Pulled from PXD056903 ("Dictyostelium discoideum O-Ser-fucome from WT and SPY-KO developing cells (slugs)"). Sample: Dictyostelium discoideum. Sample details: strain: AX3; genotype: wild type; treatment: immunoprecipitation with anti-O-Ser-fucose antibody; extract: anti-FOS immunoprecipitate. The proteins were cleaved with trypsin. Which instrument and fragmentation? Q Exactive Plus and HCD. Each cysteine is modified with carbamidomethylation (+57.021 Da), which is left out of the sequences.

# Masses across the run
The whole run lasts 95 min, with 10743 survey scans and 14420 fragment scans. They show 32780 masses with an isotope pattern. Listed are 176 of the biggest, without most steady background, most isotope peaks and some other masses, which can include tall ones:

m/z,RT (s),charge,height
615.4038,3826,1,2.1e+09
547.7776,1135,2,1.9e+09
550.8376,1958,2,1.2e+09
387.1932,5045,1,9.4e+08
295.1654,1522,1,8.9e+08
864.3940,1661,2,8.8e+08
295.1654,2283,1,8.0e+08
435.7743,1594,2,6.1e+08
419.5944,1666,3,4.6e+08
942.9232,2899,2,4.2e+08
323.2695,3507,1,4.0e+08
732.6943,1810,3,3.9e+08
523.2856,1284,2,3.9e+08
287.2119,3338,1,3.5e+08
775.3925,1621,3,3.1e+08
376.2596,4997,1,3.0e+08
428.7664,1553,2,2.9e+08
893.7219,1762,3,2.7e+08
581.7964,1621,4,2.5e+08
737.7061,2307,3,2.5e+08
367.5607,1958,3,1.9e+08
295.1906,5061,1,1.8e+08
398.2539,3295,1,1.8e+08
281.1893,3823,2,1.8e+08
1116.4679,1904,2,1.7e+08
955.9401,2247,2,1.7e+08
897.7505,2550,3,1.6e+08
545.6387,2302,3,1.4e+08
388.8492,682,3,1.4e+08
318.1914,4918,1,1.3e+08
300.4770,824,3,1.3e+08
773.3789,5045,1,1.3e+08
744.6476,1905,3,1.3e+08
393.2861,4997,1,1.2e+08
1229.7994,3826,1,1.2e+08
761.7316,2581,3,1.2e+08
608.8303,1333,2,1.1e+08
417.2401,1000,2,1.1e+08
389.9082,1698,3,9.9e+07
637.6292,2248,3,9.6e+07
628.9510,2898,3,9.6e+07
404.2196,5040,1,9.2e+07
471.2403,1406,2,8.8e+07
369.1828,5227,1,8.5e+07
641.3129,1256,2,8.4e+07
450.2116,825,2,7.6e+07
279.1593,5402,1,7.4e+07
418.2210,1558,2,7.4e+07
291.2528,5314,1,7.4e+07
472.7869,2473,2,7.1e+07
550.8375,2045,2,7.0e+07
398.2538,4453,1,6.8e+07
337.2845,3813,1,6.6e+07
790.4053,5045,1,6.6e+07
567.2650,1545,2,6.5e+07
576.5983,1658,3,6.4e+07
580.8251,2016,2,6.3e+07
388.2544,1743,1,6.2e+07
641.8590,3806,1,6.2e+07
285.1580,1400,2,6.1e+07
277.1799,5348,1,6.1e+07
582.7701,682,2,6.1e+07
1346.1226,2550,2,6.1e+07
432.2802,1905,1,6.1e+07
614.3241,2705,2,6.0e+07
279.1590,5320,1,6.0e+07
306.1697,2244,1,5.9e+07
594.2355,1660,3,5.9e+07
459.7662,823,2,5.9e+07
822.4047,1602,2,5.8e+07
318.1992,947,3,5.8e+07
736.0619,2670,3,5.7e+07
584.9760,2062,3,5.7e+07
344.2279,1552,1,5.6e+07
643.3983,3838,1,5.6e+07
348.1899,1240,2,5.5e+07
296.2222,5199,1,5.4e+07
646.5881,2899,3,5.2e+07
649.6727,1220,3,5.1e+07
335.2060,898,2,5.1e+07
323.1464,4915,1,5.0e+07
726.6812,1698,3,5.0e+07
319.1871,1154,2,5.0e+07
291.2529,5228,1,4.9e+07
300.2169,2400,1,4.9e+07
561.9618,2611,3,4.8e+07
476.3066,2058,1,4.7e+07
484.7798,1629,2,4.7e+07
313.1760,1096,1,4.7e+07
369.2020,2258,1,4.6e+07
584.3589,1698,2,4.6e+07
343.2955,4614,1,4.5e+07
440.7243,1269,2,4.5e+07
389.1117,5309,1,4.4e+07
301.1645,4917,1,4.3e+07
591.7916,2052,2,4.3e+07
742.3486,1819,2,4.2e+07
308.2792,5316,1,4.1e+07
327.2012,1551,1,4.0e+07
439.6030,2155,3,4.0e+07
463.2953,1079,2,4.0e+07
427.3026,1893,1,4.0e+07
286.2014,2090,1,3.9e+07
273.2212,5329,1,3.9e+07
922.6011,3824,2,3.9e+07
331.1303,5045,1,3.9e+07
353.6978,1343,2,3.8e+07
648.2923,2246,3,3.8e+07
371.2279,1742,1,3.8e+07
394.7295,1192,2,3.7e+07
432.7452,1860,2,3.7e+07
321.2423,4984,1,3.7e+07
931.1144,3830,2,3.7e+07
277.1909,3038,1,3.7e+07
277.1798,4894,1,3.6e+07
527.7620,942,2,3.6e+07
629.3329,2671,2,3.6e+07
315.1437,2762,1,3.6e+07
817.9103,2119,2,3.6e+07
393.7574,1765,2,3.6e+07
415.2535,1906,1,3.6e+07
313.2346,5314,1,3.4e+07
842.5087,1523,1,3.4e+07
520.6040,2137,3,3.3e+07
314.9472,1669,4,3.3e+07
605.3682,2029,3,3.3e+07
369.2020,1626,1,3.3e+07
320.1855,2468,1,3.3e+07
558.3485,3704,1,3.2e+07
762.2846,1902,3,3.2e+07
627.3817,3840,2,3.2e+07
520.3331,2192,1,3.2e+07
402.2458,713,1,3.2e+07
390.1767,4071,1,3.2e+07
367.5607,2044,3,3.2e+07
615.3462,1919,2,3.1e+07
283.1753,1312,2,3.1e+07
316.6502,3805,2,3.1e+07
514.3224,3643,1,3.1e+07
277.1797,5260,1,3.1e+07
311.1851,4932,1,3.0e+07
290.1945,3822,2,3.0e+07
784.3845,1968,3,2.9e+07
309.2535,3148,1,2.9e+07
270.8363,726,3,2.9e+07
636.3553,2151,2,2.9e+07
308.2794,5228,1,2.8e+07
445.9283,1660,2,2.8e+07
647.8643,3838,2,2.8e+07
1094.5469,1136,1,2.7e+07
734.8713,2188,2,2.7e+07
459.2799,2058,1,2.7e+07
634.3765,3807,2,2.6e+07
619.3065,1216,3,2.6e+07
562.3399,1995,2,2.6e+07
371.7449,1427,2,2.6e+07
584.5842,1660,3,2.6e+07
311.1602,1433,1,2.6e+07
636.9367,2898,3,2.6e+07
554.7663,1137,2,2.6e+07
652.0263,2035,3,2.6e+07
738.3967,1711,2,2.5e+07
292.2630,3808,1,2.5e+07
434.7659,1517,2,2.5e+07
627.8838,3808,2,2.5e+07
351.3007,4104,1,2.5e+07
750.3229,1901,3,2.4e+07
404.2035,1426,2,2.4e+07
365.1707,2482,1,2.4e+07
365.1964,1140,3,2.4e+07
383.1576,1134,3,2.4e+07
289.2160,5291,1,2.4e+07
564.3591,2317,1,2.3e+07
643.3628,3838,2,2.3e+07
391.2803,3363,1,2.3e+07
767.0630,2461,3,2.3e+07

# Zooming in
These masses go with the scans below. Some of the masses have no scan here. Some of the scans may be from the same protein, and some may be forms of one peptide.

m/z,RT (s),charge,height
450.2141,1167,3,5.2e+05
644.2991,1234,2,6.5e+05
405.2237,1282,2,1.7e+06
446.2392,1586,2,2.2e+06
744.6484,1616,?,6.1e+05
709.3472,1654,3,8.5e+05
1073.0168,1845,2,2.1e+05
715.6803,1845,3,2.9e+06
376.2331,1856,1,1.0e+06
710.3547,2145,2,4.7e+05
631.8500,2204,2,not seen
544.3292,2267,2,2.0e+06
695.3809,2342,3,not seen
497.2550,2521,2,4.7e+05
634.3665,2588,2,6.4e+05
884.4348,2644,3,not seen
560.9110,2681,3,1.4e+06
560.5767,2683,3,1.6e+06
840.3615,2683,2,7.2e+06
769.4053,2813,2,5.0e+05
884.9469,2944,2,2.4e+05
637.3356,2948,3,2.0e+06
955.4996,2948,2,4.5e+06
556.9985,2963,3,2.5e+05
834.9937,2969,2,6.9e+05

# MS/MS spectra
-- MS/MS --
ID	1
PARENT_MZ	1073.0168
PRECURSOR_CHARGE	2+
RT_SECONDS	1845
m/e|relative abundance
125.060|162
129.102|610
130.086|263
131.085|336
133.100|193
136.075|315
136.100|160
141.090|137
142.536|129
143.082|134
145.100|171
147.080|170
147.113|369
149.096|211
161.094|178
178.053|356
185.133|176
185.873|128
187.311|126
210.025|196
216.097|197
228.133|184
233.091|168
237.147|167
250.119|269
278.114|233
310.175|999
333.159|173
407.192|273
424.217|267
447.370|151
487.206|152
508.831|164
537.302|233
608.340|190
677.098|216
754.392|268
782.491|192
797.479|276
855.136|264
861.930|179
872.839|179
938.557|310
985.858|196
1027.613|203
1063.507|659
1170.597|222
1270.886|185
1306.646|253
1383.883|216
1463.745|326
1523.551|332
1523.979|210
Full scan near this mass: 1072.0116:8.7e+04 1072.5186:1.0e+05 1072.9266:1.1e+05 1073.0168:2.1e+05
Putative IDs:
#1 TSTNYNGVHTQFNAALNYK picked at isotope +2 (prob. 0.90)
Matched peaks: y(1) +K 147.113 | y(2) +Y 310.175 | y(3) +N 424.217 | y(4) +L 537.302 | y(5) +A 608.340 | y(11) 1306.646 | y(1)-H2O 129.102 | y(1)-NH3 130.086 | y(3)-NH3 407.192 | a(2) 161.094 | precursor-NH3++ 1063.507 | immonium Y 136.075

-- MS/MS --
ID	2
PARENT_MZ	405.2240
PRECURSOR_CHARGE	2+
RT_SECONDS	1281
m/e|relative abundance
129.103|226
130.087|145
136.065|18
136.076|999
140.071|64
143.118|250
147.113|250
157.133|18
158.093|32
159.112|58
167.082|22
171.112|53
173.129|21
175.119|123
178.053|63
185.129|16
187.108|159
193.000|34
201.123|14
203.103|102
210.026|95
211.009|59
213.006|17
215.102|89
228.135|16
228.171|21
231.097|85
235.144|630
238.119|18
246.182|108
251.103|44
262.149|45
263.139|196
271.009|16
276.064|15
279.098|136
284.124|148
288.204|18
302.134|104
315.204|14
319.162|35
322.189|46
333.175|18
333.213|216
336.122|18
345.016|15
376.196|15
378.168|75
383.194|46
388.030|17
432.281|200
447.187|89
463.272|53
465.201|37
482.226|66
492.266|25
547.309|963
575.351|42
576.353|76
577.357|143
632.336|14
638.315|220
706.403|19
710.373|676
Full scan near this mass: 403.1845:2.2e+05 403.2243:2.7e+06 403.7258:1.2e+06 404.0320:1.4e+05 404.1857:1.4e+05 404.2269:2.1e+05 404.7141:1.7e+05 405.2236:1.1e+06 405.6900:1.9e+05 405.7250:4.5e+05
Putative IDs:
#1 VYDVSVK (prob. 0.99)
Matched peaks: y(1) +K 147.113 | y(2) +V 246.182 | y(3) +S 333.213 | y(4) +V 432.281 | y(5) +D 547.309 | y(6) +Y 710.373 | b(2) +VY 263.139 | b(3) +D 378.168 | y(1)-H2O 129.103 | y(1)-NH3 130.087 | y(2)-H2O 228.171 | y(3)-H2O 315.204 | a(2) 235.144 | internal VS-CO 159.112 | internal VS 187.108 | internal DV 215.102 | internal YD-CO 251.103 | internal YD 279.098 | internal DVS-H2O 284.124 | internal DVS 302.134 | internal YDVS 465.201 | immonium Y 136.076

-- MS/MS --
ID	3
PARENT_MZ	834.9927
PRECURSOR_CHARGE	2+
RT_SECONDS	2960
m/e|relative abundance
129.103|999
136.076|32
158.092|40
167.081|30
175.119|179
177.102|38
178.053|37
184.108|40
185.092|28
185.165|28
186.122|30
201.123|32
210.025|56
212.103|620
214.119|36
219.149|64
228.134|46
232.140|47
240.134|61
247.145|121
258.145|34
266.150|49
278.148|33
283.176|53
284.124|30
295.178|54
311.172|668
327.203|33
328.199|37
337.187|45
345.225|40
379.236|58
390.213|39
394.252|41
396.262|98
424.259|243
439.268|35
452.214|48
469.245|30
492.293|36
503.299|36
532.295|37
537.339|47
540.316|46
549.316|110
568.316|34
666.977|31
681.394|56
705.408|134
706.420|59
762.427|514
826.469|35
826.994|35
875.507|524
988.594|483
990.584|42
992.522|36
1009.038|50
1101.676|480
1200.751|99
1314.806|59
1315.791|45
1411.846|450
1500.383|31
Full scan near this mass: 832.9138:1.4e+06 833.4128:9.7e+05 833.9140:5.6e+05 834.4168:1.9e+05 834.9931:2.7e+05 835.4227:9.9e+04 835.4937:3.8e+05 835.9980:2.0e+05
Putative IDs:
#1 [+42.0106]-SKPNVLILGGVGFIGR (prob. 0.99)
Matched peaks: y(1) +R 175.119 | y(2) +G 232.140 | y(3) +I 345.225 | y(4) +F 492.293 | y(5) +G 549.316 | y(7) +GV 705.408 | y(8) +G 762.427 | y(9) +L 875.507 | y(10) +I 988.594 | y(11) +L 1101.676 | y(12) +V 1200.751 | y(13) +N 1314.806 | y(14) +P 1411.846 | y(14)++ 706.420 | b(2) +[+42.0106]-SK 258.145 | b(4) +PN 469.245 | b(5) +V 568.316 | b(6) +L 681.394 | y(1)-NH3 158.092 | y(3)-NH3 328.199 | y(5)-NH3 532.295 | b(2)-H2O 240.134 | b(3)-H2O 337.187 | b(4)-NH3 452.214 | a(3) 327.203 | a(5) 540.316 | internal PN-CO 184.108 | internal NV-CO 186.122 | internal PN 212.103 | internal NV 214.119 | internal LGG 228.134 | internal PNV 311.172 | internal PNVL 424.259 | internal KPNV 439.268 | internal PNVLI 537.339

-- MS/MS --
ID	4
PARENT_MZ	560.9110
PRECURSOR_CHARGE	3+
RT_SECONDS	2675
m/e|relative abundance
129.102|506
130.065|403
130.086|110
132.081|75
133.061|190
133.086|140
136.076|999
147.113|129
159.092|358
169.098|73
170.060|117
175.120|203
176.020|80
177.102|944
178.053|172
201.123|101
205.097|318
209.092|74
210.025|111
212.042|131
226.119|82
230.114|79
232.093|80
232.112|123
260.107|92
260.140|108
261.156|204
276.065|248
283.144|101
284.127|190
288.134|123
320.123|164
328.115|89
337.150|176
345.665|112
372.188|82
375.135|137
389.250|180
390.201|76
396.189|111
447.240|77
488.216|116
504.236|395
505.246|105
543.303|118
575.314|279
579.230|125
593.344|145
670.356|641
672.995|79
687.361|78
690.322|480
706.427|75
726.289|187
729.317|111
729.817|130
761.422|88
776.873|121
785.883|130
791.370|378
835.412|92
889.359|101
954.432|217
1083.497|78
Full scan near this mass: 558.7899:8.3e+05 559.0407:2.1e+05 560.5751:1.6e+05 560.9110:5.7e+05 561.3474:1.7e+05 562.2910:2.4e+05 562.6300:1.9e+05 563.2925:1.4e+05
Putative IDs:
#1 GFDCVFYTWNENK picked at isotope +1 (prob. 0.99)
Matched peaks: y(1) +K 147.113 | y(2) +N 261.156 | y(3) +E 390.201 | y(4) +N 504.236 | y(5) +W 690.322 | y(5)++ 345.665 | y(6) +T 791.370 | y(6)++ 396.189 | y(7) +Y 954.432 | b(2) +GF 205.097 | b(3) +D 320.123 | b(5) +CV 579.230 | b(6) +F 726.289 | b(7) +Y 889.359 | y(1)-H2O 129.102 | y(1)-NH3 130.086 | y(3)-H2O 372.188 | y(5)-NH3++ 337.150 | y(8)-H2O 1083.497 | y(11)-H2O++ 729.317 | y(11)-NH3++ 729.817 | a(2) 177.102 | internal CV-CO 232.112 | internal CV 260.107 | internal TW-CO 260.140 | internal DC 276.065 | internal TW 288.134 | internal DCV 375.135 | immonium Y 136.076 | immonium W 159.092

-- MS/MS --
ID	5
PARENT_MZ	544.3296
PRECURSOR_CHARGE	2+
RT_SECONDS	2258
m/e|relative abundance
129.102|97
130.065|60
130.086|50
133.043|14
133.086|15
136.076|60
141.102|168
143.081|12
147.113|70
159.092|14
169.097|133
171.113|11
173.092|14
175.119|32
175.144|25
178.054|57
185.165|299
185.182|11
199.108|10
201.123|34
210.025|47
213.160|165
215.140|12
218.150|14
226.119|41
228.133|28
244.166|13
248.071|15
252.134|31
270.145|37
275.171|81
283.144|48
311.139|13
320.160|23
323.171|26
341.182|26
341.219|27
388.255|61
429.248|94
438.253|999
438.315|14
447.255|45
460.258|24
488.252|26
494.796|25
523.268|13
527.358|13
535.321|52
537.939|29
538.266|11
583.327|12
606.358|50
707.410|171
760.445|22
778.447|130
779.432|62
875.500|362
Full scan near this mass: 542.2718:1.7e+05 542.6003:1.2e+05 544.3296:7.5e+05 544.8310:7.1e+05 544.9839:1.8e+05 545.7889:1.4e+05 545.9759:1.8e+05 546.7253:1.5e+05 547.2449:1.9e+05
Putative IDs:
#1 VLPATAFLGAK (prob. 0.99)
Matched peaks: y(1) +K 147.113 | y(2) +A 218.150 | y(3) +G 275.171 | y(4) +L 388.255 | y(5) +F 535.321 | y(6) +A 606.358 | y(7) +T 707.410 | y(8) +A 778.447 | y(9) +P 875.500 | y(9)++ 438.253 | y(10)++ +L 494.796 | b(2) +VL 213.160 | y(1)-H2O 129.102 | y(1)-NH3 130.086 | y(2)-NH3 201.123 | y(9)-H2O++ 429.248 | a(2) 185.165 | internal PA-CO 141.102 | internal PA 169.097 | internal LG 171.113 | internal AT 173.092 | internal PAT-H2O 252.134 | internal PAT 270.145 | internal TAF 320.160 | internal PATA 341.182 | internal PATAF 488.252

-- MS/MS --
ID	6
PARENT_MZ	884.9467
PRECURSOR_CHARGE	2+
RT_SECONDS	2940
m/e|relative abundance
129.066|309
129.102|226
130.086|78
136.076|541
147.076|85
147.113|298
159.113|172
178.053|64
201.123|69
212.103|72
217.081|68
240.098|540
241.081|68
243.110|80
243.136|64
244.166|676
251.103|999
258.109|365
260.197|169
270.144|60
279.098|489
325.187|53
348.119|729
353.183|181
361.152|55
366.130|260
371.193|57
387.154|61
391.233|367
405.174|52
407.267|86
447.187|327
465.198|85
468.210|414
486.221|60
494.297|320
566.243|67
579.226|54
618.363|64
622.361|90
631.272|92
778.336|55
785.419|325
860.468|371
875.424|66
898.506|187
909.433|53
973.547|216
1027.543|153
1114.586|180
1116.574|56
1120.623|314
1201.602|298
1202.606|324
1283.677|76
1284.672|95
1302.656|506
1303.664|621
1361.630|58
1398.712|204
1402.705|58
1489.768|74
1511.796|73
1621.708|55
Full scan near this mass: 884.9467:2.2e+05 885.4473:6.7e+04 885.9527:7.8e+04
Putative IDs:
#1 EQIDYFINQNLFPK (prob. 0.99)
Matched peaks: y(1) +K 147.113 | y(2) +P 244.166 | y(3) +F 391.233 | y(5) +NL 618.363 | y(7) +NQ 860.468 | y(8) +I 973.547 | y(9) +F 1120.623 | y(10) +Y 1283.677 | y(11) +D 1398.712 | y(12) +I 1511.796 | b(2) +EQ 258.109 | b(3) +I 371.193 | b(4) +D 486.221 | b(7) +YFI 909.433 | y(1)-H2O 129.102 | y(1)-NH3 130.086 | b(2)-H2O 240.098 | b(2)-NH3 241.081 | b(3)-H2O 353.183 | b(4)-H2O 468.210 | b(5)-H2O 631.272 | b(6)-H2O 778.336 | b(11)-NH3 1361.630 | immonium Y 136.076 | y(10) isotope 1284.672
Likely co-fragmented peptide: DYSVTSSEIYQSFLK (2+), giving y(2) 260.197 | b(2) 279.098 | b(3) 366.130 | y(3) 407.267 | b(4) 465.198 | y(4) 494.297 | b(5) 566.243 | y(5) 622.361 | y(6) 785.419 | y(7) 898.506 | y(8) 1027.543 | y(9) 1114.586 | y(11) 1302.656

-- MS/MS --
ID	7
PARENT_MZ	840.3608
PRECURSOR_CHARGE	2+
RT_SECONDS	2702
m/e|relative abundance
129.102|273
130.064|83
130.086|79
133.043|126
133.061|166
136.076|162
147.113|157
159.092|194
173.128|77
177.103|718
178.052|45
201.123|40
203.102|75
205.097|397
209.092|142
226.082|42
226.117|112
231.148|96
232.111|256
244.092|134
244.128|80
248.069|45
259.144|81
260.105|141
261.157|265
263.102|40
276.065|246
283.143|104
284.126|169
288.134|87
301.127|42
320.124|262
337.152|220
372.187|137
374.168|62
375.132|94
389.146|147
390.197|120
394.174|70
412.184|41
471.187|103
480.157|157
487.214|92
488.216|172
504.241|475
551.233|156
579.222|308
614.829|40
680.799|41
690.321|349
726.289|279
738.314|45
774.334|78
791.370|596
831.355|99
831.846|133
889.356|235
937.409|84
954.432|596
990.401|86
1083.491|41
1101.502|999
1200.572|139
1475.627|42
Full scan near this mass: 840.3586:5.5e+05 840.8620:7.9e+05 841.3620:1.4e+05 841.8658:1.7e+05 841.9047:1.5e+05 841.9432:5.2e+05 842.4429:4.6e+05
Putative IDs:
#1 GFDCVFYTWNENK (prob. 0.99)
Matched peaks: y(1) +K 147.113 | y(2) +N 261.157 | y(3) +E 390.197 | y(4) +N 504.241 | y(5) +W 690.321 | y(6) +T 791.370 | y(7) +Y 954.432 | y(8) +F 1101.502 | y(9) +V 1200.572 | y(10)++ +C 680.799 | y(11) +D 1475.627 | y(11)++ 738.314 | b(2) +GF 205.097 | b(3) +D 320.124 | b(4) +C 480.157 | b(5) +V 579.222 | b(6) +F 726.289 | b(7) +Y 889.356 | b(8) +T 990.401 | y(1)-H2O 129.102 | y(1)-NH3 130.086 | y(2)-NH3 244.128 | y(3)-H2O 372.187 | y(4)-NH3 487.214 | y(6)-NH3 774.334 | y(7)-NH3 937.409 | y(8)-H2O 1083.491 | a(2) 177.103 | precursor-H2O++ 831.355 | precursor-NH3++ 831.846 | internal NE-H2O 226.082 | internal CV-CO 232.111 | internal NE 244.092 | internal DC-CO 248.069 | internal CV 260.105 | internal FD 263.102 | internal DC 276.065 | internal TW 288.134 | internal WN 301.127 | internal DCV 375.132 | internal FYT-H2O 394.174 | internal FYT 412.184 | immonium C(cam) 133.043 | immonium Y 136.076 | immonium W 159.092

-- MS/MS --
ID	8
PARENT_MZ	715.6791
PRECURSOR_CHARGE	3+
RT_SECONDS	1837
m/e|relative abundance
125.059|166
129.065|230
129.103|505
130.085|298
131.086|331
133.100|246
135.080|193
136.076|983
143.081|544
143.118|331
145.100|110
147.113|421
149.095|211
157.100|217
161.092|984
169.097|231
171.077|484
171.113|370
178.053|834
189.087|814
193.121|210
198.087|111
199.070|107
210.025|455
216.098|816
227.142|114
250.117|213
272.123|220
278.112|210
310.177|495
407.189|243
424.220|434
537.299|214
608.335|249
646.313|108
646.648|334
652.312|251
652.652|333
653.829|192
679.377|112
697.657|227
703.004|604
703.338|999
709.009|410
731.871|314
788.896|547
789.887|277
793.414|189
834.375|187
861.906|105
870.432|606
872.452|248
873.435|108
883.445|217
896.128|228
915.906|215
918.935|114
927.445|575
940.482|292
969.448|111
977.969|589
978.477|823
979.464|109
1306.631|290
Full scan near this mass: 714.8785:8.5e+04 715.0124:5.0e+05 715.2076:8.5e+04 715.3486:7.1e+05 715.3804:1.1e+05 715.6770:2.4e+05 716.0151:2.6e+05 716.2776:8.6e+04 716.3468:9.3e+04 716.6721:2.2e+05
Putative IDs:
#1 TSTNYNGVHTQFNAALNYK picked at isotope +2 (prob. 0.99)
Matched peaks: y(1) +K 147.113 | y(2) +Y 310.177 | y(3) +N 424.220 | y(4) +L 537.299 | y(5) +A 608.335 | y(6) +A 679.377 | y(7) +N 793.414 | y(8) +F 940.482 | y(11) +HTQ 1306.631 | y(11)++ 653.829 | y(13)++ +GV 731.871 | y(14)++ +N 788.896 | y(15)++ +Y 870.432 | y(16)++ +N 927.445 | y(17)++ +T 977.969 | y(17)+++ 652.312 | b(2) +TS 189.087 | y(1)-H2O 129.103 | y(1)-NH3 130.085 | y(3)-NH3 407.189 | y(15)-NH3++ 861.906 | y(16)-NH3++ 918.935 | y(17)-NH3++ 969.448 | b(2)-H2O 171.077 | b(3)-H2O 272.123 | a(2) 161.092 | precursor-H2O+++ 709.009 | internal AA 143.081 | internal TN-H2O 198.087 | internal TN 216.098 | internal NY-CO 250.117 | internal NY 278.112 | immonium Y 136.076 | y(17)+++ isotope 652.652 | y(17)++ isotope 978.477

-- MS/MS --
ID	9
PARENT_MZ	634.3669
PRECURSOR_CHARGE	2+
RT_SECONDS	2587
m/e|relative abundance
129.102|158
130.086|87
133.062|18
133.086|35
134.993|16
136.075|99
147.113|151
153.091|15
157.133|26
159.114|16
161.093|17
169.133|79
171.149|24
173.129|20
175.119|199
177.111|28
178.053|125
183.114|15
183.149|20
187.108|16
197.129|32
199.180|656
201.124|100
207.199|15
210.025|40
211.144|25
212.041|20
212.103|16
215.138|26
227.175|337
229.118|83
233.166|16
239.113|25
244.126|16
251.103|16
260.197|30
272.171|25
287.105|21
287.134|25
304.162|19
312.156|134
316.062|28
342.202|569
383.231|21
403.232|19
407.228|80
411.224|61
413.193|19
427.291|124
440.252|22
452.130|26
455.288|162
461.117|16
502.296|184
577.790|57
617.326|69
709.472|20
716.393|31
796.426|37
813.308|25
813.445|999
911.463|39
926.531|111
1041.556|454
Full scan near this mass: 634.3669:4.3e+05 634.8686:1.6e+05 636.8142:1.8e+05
Putative IDs:
#1 LIDLPVDVVER (prob. 0.99)
Matched peaks: y(1) +R 175.119 | y(2) +E 304.162 | y(3) +V 403.232 | y(4) +V 502.296 | y(5) +D 617.326 | y(6) +V 716.393 | y(7) +P 813.445 | y(7)++ 407.228 | y(8) +L 926.531 | y(9) +D 1041.556 | b(2) +LI 227.175 | b(3) +D 342.202 | b(4) +L 455.288 | y(2)-NH3 287.134 | y(7)-NH3 796.426 | a(2) 199.180 | a(4) 427.291 | internal PV-CO 169.133 | internal LP-CO 183.149 | internal PV 197.129 | internal ID-CO 201.124 | internal LP 211.144 | internal ID 229.118 | internal PVD 312.156 | internal PVDV 411.224

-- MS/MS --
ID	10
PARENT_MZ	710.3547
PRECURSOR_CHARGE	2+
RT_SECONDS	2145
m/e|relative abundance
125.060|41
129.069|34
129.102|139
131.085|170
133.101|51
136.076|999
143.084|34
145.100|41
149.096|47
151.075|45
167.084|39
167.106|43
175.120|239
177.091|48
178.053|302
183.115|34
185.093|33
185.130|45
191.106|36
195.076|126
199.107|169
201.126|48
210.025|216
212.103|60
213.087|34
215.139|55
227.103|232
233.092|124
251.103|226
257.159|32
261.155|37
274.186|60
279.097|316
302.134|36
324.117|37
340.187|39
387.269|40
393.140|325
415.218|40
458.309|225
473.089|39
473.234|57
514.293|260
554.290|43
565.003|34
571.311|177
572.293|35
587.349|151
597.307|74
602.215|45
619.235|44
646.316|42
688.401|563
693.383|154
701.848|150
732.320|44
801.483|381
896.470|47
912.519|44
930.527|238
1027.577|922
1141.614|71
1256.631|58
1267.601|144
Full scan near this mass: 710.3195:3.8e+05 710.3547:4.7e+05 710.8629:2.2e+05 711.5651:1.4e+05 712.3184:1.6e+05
Putative IDs:
#1 YDNPEITEALVR (prob. 0.90)
Matched peaks: y(1) +R 175.120 | y(2) +V 274.186 | y(3) +L 387.269 | y(4) +A 458.309 | y(5) +E 587.349 | y(6) +T 688.401 | y(7) +I 801.483 | y(8) +E 930.527 | y(9) +P 1027.577 | y(9)++ 514.293 | y(10) +N 1141.614 | y(10)++ 571.311 | y(11) +D 1256.631 | b(2) +YD 279.097 | b(3) +N 393.140 | b(5) +PE 619.235 | b(6) +I 732.320 | y(2)-NH3 257.159 | y(8)-H2O 912.519 | b(5)-NH3 602.215 | a(2) 251.103 | precursor-NH3++ 701.848 | internal AL 185.130 | internal PE-CO 199.107 | internal NP 212.103 | internal IT 215.139 | internal PE 227.103 | internal TEA 302.134 | internal PEI 340.187 | internal ITEA 415.218 | immonium Y 136.076

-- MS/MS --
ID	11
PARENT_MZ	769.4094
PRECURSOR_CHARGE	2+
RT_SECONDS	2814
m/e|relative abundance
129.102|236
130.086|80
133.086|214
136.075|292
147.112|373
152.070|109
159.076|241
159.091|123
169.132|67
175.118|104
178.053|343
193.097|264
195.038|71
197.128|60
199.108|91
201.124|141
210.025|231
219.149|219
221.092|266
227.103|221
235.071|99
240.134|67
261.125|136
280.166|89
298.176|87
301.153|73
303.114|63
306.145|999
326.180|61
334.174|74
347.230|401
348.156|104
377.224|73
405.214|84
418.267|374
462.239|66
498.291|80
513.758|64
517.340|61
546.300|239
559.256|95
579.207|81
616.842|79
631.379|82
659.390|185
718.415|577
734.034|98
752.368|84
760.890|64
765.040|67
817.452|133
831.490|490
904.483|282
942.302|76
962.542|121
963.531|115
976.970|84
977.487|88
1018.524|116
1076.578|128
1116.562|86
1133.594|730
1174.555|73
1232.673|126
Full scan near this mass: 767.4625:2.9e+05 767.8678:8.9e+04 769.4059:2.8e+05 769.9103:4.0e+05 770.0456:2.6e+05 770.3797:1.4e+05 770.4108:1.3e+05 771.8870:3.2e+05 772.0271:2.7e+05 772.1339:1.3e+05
Putative IDs:
#1 TGFVGNMLSNVASLK (prob. 0.99)
Matched peaks: y(1) +K 147.112 | y(3) +SL 347.230 | y(4) +A 418.267 | y(5) +V 517.340 | y(6) +N 631.379 | y(7) +S 718.415 | y(8) +L 831.490 | y(9) +M 962.542 | y(10) +N 1076.578 | y(11) +G 1133.594 | y(12) +V 1232.673 | y(12)++ 616.842 | b(2) +TG 159.076 | b(3) +F 306.145 | b(4) +V 405.214 | b(5) +G 462.239 | y(1)-H2O 129.102 | y(1)-NH3 130.086 | y(11)-NH3 1116.562 | b(6)-NH3 559.256 | b(12)-NH3 1174.555 | precursor-NH3++ 760.890 | internal LS 201.124 | internal SNV 301.153 | internal GNM 303.114

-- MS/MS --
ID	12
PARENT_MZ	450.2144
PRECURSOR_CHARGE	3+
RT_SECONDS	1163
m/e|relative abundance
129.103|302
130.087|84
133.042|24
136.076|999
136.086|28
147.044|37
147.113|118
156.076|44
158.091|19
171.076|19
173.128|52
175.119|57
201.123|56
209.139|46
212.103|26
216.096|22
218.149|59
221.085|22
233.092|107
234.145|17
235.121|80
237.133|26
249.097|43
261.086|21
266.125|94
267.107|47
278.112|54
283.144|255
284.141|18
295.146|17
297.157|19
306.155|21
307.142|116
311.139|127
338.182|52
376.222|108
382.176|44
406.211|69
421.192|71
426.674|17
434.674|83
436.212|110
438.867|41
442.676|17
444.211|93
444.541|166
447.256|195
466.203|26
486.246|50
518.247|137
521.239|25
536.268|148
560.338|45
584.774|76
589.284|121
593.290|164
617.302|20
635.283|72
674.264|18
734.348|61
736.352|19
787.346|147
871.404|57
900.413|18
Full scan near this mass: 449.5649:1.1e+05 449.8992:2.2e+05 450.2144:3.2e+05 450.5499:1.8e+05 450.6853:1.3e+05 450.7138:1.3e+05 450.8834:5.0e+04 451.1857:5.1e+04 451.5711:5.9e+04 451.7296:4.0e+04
Putative IDs:
#1 YNTVHVNDVCK (prob. 0.99)
Matched peaks: y(1) +K 147.113 | y(2) +C 307.142 | y(3) +V 406.211 | y(4) +D 521.239 | y(5) +N 635.283 | y(6) +V 734.348 | y(7) +H 871.404 | y(7)++ 436.212 | y(9)++ +TV 536.268 | y(10)++ +N 593.290 | b(2) +YN 278.112 | y(1)-H2O 129.103 | y(1)-NH3 130.087 | y(10)-NH3++ 584.774 | b(2)-NH3 261.086 | precursor-H2O+++ 444.211 | precursor-NH3+++ 444.541 | internal TV-CO 173.128 | internal TV 201.123 | internal VH-CO 209.139 | internal NT 216.096 | internal VH 237.133 | internal TVH 338.182 | internal HVND 466.203 | immonium C(cam) 133.042 | immonium Y 136.076
Likely co-fragmented peptide: IKEDEGDIASAAK (3+), giving y(2) 218.149 | y(4) 376.222 | y(5) 447.256 | y(6) 560.338 | b(7) 787.346

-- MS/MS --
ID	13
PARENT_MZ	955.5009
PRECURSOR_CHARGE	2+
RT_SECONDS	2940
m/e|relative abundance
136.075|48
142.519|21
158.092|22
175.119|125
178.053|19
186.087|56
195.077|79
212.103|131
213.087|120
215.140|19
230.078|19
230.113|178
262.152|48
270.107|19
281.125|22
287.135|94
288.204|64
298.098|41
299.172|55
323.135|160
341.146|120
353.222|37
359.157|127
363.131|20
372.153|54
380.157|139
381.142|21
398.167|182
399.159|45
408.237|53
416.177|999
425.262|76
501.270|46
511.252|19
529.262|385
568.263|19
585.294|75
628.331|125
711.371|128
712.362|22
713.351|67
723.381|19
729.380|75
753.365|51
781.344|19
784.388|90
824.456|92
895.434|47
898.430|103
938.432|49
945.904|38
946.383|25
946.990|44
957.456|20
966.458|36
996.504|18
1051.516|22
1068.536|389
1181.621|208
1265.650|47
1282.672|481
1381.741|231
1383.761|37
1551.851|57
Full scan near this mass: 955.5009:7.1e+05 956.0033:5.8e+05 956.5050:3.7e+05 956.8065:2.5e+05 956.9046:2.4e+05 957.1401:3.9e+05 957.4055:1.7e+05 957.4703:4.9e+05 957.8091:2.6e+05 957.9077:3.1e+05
Putative IDs:
#1 [+42.0106]-STQGLVTLLGNAQCHLR (prob. 0.99)
Matched peaks: y(1) +R 175.119 | y(2) +L 288.204 | y(3) +H 425.262 | y(4) +C 585.294 | y(5) +Q 713.351 | y(6) +A 784.388 | y(7) +N 898.430 | y(9) +LG 1068.536 | y(10) +L 1181.621 | y(11) +T 1282.672 | y(12) +V 1381.741 | y(14) +GL 1551.851 | b(3) +[+42.0106]-STQ 359.157 | b(4) +G 416.177 | b(5) +L 529.262 | b(6) +V 628.331 | b(7) +T 729.380 | y(1)-NH3 158.092 | y(3)-NH3 408.237 | y(4)-NH3 568.263 | y(8)-NH3 938.432 | y(9)-NH3 1051.516 | y(11)-NH3 1265.650 | b(2)-H2O 213.087 | b(3)-H2O 341.146 | b(4)-H2O 398.167 | b(5)-H2O 511.252 | b(7)-H2O 711.371 | b(8)-H2O 824.456 | a(5) 501.270 | precursor-NH3++ 946.990 | internal QG 186.087 | internal TQ-H2O 212.103 | internal TL 215.140 | internal TQ 230.113 | internal TQG 287.135 | internal CH 298.098 | internal QGL 299.172

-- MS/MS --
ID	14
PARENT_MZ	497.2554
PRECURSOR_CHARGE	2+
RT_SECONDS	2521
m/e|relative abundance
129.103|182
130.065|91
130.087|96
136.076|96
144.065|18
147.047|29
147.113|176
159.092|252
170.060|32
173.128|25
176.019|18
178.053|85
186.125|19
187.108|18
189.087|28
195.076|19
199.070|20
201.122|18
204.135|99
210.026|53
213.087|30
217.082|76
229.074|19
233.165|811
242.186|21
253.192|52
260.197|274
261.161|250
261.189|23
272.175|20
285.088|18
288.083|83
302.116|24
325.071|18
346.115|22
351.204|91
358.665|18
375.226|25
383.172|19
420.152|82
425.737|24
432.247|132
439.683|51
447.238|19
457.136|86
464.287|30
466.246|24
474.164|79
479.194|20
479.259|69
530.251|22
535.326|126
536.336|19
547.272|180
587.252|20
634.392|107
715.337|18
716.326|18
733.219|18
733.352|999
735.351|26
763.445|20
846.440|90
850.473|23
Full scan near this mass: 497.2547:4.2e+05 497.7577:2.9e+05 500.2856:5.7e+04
Putative IDs:
#1 FLWDGDLK (prob. 0.99)
Matched peaks: y(1) +K 147.113 | y(2) +L 260.197 | y(3) +D 375.226 | y(4) +G 432.247 | y(5) +D 547.272 | y(6) +W 733.352 | y(7) +L 846.440 | b(2) +FL 261.161 | b(3) +W 447.238 | y(1)-H2O 129.103 | y(1)-NH3 130.087 | y(2)-H2O 242.186 | y(5)-NH3 530.251 | y(6)-H2O 715.337 | y(6)-NH3 716.326 | y(6)-NH3++ 358.665 | a(2) 233.165 | internal DGD 288.083 | internal WD 302.116 | internal WDGD 474.164 | immonium W 159.092

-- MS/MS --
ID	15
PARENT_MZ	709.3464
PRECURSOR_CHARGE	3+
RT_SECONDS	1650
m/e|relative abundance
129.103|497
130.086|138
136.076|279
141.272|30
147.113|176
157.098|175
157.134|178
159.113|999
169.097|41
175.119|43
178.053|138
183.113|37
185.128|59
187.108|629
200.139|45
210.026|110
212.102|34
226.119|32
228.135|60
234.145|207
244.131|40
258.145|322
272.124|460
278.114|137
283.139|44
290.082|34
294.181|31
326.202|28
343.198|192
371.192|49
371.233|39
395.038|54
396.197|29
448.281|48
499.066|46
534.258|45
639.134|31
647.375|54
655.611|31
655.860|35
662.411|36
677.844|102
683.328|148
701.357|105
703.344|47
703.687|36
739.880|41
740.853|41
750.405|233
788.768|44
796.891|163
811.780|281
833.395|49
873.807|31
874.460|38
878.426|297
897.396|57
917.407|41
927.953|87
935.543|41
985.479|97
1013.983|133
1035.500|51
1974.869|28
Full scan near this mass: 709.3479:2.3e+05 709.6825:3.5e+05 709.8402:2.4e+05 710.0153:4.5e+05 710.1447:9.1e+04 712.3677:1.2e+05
Putative IDs:
#1 VGDVYNLSDKGDTDAQTISK (prob. 0.99)
Matched peaks: y(1) +K 147.113 | y(2) +S 234.145 | y(4) +TI 448.281 | y(6) +AQ 647.375 | y(10) 1035.500 | y(13)++ +SDK 683.328 | y(14)++ +L 739.880 | y(15)++ +N 796.891 | y(16)++ +Y 878.426 | y(17)++ +V 927.953 | y(18)++ +D 985.479 | y(19)++ +G 1013.983 | b(2) +VG 157.098 | b(3) +D 272.124 | b(4) +V 371.192 | b(5) +Y 534.258 | y(1)-NH3 130.086 | a(2) 129.103 | a(3) 244.131 | a(4) 343.198 | precursor-H2O+++ 703.344 | internal NL-CO 200.139 | internal NL 228.135 | internal YN 278.114 | immonium Y 136.076

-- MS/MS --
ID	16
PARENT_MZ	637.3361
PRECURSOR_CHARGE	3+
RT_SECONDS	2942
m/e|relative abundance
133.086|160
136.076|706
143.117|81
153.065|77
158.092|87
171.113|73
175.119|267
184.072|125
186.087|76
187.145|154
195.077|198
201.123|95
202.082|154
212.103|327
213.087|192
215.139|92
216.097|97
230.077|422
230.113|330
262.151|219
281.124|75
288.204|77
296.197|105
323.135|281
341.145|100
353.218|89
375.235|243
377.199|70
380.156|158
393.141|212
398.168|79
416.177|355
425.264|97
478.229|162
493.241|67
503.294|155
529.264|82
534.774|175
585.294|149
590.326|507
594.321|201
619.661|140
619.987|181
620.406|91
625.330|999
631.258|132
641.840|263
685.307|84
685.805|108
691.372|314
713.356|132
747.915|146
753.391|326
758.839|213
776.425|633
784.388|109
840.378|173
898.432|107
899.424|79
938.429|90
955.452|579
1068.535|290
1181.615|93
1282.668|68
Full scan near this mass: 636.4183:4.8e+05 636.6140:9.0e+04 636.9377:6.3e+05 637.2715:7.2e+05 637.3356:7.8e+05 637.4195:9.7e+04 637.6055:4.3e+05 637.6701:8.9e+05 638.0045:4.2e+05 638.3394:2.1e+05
The same neutral mass as scan 13, at another charge and at about the same time. Shared peaks include scan 13's y(3), y(4), y(5), y(6), y(7), y(9), y(10) and y(11).
Putative IDs:
#1 [+42.0106]-STQGLVTLLGNAQCHLR (prob. 0.99)
Matched peaks: y(1) +R 175.119 | y(2) +L 288.204 | y(3) +H 425.264 | y(4) +C 585.294 | y(5) +Q 713.356 | y(6) +A 784.388 | y(7) +N 898.432 | y(8) +G 955.452 | y(8)++ 478.229 | y(9) +L 1068.535 | y(9)++ 534.774 | y(10) +L 1181.615 | y(11) +T 1282.668 | y(11)++ 641.840 | y(12)++ +V 691.372 | y(13)++ +L 747.915 | y(14)++ +G 776.425 | y(16)+++ +TQ 594.321 | b(4) 416.177 | b(5) +L 529.264 | y(1)-NH3 158.092 | y(8)-NH3 938.429 | b(2)-H2O 213.087 | b(3)-H2O 341.145 | b(4)-H2O 398.168

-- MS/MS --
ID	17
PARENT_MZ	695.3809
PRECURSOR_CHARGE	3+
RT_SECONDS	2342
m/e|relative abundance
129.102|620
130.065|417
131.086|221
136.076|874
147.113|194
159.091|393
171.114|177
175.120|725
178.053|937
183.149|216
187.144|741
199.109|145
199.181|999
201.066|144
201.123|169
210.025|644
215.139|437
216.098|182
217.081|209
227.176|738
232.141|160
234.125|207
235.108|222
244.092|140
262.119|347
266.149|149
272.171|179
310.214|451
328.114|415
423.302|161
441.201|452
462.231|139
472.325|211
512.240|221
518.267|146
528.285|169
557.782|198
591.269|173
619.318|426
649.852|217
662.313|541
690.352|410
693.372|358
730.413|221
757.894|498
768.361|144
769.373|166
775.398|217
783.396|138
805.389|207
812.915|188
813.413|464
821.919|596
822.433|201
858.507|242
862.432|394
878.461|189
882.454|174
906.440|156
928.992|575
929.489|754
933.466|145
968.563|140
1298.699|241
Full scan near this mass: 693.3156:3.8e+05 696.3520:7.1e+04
Putative IDs:
#1 ILTIQESPDDIKEEAILR picked at isotope +1 (prob. 0.99)
Matched peaks: y(1) +R 175.120 | y(4) +AIL 472.325 | y(6) +EE 730.413 | y(7) +K 858.507 | y(11) 1298.699 | y(11)++ 649.852 | y(12)++ +S 693.372 | y(13)++ +E 757.894 | y(14)++ +Q 821.919 | y(15)++ +I 878.461 | y(16)++ +T 928.992 | b(2) +IL 227.176 | y(14)-H2O++ 812.915 | y(14)-NH3++ 813.413 | b(3)-H2O 310.214 | b(4)-H2O 423.302 | a(2) 199.181 | internal PDD 328.114 | internal PDDI 441.201 | y(16)++ isotope 929.489

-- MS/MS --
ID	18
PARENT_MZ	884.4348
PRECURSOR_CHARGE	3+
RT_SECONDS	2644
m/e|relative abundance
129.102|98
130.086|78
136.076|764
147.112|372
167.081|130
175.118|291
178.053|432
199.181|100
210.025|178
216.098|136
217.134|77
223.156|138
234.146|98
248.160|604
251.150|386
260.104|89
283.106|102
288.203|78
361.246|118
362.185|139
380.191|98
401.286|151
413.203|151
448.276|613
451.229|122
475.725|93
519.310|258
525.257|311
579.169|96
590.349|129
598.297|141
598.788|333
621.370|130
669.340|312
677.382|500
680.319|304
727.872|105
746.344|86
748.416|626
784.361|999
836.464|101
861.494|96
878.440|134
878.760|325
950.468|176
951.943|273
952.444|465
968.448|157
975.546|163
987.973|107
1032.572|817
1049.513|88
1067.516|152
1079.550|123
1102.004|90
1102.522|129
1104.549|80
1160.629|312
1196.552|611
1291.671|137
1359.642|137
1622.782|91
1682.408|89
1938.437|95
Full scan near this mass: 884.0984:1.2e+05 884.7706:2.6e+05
Putative IDs:
#1 HLEAFADPSVEYMQGNLASAASITK picked at isotope +1 (prob. 0.99)
Matched peaks: y(1) +K 147.112 | y(2) +T 248.160 | y(3) +I 361.246 | y(4) +S 448.276 | y(5) +A 519.310 | y(6) +A 590.349 | y(7) +S 677.382 | y(8) +A 748.416 | y(9) +L 861.494 | y(10) +N 975.546 | y(11) +G 1032.572 | y(12) +Q 1160.629 | y(13) +M 1291.671 | y(14)++ +Y 727.872 | b(2) +HL 251.150 | b(3) +E 380.191 | b(4) +A 451.229 | b(5) +F 598.297 | b(6) +A 669.340 | b(7) +D 784.361 | b(9) +PS 968.448 | b(10) +V 1067.516 | b(11) +E 1196.552 | b(11)++ 598.788 | b(12) +Y 1359.642 | b(12)++ 680.319 | b(17)++ 951.943 | b(21)++ 1102.004 | y(1)-H2O 129.102 | y(1)-NH3 130.086 | b(3)-H2O 362.185 | b(9)-H2O++ 475.725 | b(10)-H2O 1049.513 | b(10)-H2O++ 525.257 | a(2) 223.156 | precursor-NH3+++ 878.440 | internal MQ 260.104 | internal PSVE 413.203 | immonium Y 136.076 | b(17)++ isotope 952.444

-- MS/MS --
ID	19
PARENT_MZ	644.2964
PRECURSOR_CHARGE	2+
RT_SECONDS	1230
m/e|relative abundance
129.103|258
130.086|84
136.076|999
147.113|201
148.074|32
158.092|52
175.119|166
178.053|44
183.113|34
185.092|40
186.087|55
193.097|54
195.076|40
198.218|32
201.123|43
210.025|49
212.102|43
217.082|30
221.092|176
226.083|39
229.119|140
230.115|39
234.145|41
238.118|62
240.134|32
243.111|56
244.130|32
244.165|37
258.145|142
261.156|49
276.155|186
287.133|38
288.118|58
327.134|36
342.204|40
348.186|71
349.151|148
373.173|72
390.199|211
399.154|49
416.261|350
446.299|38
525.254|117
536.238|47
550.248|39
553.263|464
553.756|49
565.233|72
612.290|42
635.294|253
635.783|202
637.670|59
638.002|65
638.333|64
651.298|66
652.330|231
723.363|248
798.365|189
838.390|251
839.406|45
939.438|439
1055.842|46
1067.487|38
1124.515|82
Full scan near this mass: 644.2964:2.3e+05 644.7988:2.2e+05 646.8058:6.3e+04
Putative IDs:
#1 YGQTDAVYNEK (prob. 0.99)
Matched peaks: y(1) +K 147.113 | y(2) +E 276.155 | y(3) +N 390.199 | y(4) +Y 553.263 | y(5) +V 652.330 | y(6) +A 723.363 | y(7) +D 838.390 | y(8) +T 939.438 | y(9) +Q 1067.487 | y(10) +G 1124.515 | b(2) +YG 221.092 | b(3) +Q 349.151 | b(5) +TD 565.233 | y(1)-H2O 129.103 | y(1)-NH3 130.086 | y(2)-H2O 258.145 | y(3)-NH3 373.173 | y(4)-NH3 536.238 | y(9)-H2O++ 525.254 | y(10)-H2O++ 553.756 | a(2) 193.097 | precursor-H2O++ 635.294 | precursor-NH3++ 635.783 | internal GQ-CO 158.092 | internal GQ 186.087 | internal QT-H2O 212.102 | internal TD 217.082 | internal QT 230.115 | internal GQT 287.133 | internal TDA 288.118 | immonium Y 136.076
Likely co-fragmented peptide: LDNM[+15.9949]FTSDSNK (2+), giving b(2) 229.119 | y(2) 261.156 | y(3) 348.186 | y(5) 550.248 | y(6) 651.298 | y(7) 798.365

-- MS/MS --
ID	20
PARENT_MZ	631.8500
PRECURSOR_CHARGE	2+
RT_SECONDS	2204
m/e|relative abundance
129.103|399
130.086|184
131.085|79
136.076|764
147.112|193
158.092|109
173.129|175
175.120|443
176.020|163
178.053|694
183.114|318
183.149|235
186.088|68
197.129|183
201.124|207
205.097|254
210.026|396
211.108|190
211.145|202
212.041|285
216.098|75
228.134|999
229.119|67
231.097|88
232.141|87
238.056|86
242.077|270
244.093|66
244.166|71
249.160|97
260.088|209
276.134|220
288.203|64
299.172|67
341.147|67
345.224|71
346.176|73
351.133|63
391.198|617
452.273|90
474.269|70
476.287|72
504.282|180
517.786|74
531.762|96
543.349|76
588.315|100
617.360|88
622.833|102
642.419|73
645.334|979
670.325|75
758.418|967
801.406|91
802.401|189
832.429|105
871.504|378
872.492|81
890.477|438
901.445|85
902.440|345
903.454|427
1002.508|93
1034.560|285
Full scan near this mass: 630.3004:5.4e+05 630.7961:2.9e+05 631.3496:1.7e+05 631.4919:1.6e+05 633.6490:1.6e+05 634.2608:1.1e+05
Putative IDs:
#1 LNYILGNEIGR picked at isotope +1 (prob. 0.99)
Matched peaks: y(1) +R 175.120 | y(2) +G 232.141 | y(3) +I 345.224 | y(4) +E 474.269 | y(5) +N 588.315 | y(6) +G 645.334 | y(7) +L 758.418 | y(8) +I 871.504 | y(9) +Y 1034.560 | y(9)++ 517.786 | b(2) +LN 228.134 | b(3) +Y 391.198 | b(4) +I 504.282 | b(5) +L 617.360 | y(1)-NH3 158.092 | b(2)-NH3 211.108 | a(4) 476.287 | precursor-NH3++ 622.833 | internal NE-CO 216.098 | internal NE 244.093 | immonium Y 136.076

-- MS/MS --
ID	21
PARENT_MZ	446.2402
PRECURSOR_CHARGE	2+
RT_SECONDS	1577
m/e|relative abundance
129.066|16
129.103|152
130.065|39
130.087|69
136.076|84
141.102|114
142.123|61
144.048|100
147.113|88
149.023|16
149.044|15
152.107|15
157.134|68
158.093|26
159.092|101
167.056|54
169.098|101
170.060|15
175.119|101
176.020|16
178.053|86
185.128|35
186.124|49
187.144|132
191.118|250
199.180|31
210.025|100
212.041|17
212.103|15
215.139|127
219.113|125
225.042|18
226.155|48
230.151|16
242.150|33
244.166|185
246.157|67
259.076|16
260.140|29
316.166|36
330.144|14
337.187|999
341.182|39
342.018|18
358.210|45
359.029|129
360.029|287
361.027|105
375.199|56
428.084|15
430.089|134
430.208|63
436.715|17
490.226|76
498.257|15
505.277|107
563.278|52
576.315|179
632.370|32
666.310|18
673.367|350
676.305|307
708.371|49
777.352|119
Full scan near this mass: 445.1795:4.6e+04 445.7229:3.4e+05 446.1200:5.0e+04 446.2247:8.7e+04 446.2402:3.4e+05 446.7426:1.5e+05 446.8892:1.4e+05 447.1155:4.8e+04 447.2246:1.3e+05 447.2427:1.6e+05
Putative IDs:
#1 FAPAFNPK (prob. 0.99)
Matched peaks: y(1) +K 147.113 | y(2) +P 244.166 | y(3) +N 358.210 | y(4) +F 505.277 | y(5) +A 576.315 | y(6) +P 673.367 | y(6)++ 337.187 | b(2) +FA 219.113 | b(3) +P 316.166 | y(1)-H2O 129.103 | y(1)-NH3 130.087 | y(2)-H2O 226.155 | y(3)-NH3 341.182 | a(2) 191.118 | internal AP-CO 141.102 | internal AP 169.098 | internal NP 212.103 | internal PAFN 430.208
Likely co-fragmented peptide: ITWDEAR (2+), giving y(1) 175.119 | b(2) 215.139 | y(2) 246.157 | y(3) 375.199 | y(4) 490.226 | y(5) 676.305 | y(6) 777.352

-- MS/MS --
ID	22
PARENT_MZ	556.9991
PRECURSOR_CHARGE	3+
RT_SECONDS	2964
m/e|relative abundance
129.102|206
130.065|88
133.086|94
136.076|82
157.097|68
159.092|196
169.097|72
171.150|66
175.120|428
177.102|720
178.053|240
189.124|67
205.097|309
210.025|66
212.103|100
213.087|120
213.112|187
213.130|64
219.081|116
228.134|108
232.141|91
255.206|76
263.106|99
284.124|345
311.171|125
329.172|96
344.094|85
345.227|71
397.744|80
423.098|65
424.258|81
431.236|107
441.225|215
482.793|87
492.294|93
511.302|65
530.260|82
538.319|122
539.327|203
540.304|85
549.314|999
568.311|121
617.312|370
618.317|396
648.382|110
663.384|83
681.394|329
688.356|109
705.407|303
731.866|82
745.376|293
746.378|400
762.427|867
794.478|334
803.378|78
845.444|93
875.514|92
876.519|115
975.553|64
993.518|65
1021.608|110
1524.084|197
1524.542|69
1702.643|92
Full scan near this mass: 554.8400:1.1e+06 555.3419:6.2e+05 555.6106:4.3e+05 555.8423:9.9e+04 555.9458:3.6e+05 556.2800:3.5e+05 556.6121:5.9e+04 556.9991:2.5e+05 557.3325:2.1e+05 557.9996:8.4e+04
The same neutral mass as scan 3, at another charge and at about the same time. The peaks in common include that scan's y(1), y(2), y(3), y(4), y(5), y(7), y(8) and y(9).
Putative IDs:
#1 [+42.0106]-SKPNVLILGGVGFIGR (prob. 0.99)
Matched peaks: y(1) +R 175.120 | y(2) +G 232.141 | y(3) +I 345.227 | y(4) +F 492.294 | y(5) +G 549.314 | y(6) +V 648.382 | y(7) +G 705.407 | y(8) +G 762.427 | y(9) +L 875.514 | b(5) 568.311 | b(6) +L 681.394 | b(7) +I 794.478 | b(7)++ 397.744 | b(9)++ +LG 482.793 | b(10) +G 1021.608 | b(10)++ 511.302 | b(3)-H2O++ 169.097 | b(6)-H2O 663.384 | internal LGG 228.134 | internal PNV 311.171 | internal PNVL 424.258

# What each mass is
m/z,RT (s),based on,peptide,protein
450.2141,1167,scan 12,YNTVHVNDVCK,NAD-dependent epimerase/dehydratase family protein (Q86HU8)
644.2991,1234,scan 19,YGQTDAVYNEK,NAD-dependent epimerase/dehydratase family protein (Q86HU8)
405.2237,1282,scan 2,VYDVSVK,NAD-dependent epimerase/dehydratase family protein (Q86HU8)
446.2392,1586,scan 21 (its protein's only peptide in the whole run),FAPAFNPK,Transmembrane protein (Q55GI0) (rests on one peptide)
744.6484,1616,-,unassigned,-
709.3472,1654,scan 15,VGDVYNLSDKGDTDAQTISK,NAD-dependent epimerase/dehydratase family protein (Q86HU8)
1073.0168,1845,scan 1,TSTNYNGVHTQFNAALNYK picked at isotope +2,dscD-1
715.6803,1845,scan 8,TSTNYNGVHTQFNAALNYK picked at isotope +2,dscD-1
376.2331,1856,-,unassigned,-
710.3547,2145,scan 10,YDNPEITEALVR,NAD-dependent epimerase/dehydratase family protein (Q86HU8)
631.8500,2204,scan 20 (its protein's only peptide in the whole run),LNYILGNEIGR picked at isotope +1,DDB_G0282429 (rests on one peptide)
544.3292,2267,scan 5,VLPATAFLGAK,NAD-dependent epimerase/dehydratase family protein (Q86HU8)
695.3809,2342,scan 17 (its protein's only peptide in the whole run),ILTIQESPDDIKEEAILR picked at isotope +1,psmD11 (rests on one peptide)
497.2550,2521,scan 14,FLWDGDLK,NAD-dependent epimerase/dehydratase family protein (Q86HU8)
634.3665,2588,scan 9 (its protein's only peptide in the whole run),LIDLPVDVVER,psmD11 (rests on one peptide)
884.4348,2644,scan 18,HLEAFADPSVEYMQGNLASAASITK picked at isotope +1,NAD-dependent epimerase/dehydratase family protein (Q86HU8)
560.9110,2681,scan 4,GFDCVFYTWNENK picked at isotope +1,dscD-1 (or a close relative)
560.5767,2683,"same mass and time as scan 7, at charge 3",GFDCVFYTWNENK,dscD-1 (or a close relative)
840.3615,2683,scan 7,GFDCVFYTWNENK,dscD-1 (or a close relative)
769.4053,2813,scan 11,TGFVGNMLSNVASLK,NAD-dependent epimerase/dehydratase family protein (Q86HU8)
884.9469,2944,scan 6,EQIDYFINQNLFPK,NAD-dependent epimerase/dehydratase family protein (Q86HU8)
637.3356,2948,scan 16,[+42.0106]-STQGLVTLLGNAQCHLR,dscD-1
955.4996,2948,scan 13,[+42.0106]-STQGLVTLLGNAQCHLR,dscD-1
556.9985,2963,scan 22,[+42.0106]-SKPNVLILGGVGFIGR,NAD-dependent epimerase/dehydratase family protein (Q86HU8)
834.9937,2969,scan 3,[+42.0106]-SKPNVLILGGVGFIGR,NAD-dependent epimerase/dehydratase family protein (Q86HU8)

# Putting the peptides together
- Scans 1, 4, 7, 8, 13 and 16: 3 peptides of Discoidin-1 subunit D (dscD-1, P02888). These scans cover residues 2-37 and 227-239 of its 253 residues. 1 of the peptides could also come from a close relative.
- Scans 2, 3, 5, 6, 10, 11, 12, 14, 15, 18, 19 and 22: 11 peptides of NAD-dependent epimerase/dehydratase family protein (DDB_G0276473, Q86HU8). These scans cover residues 2-17, 38-73, 94-111, 207-225, 236-255, 265-279 and 337-362 of its 363 residues.
- Scans 9 and 17: 2 peptides of 26S proteasome non-ATPase regulatory subunit 11 (psmD11, Q54UB5). These scans cover residues 26-43 and 344-354 of its 413 residues.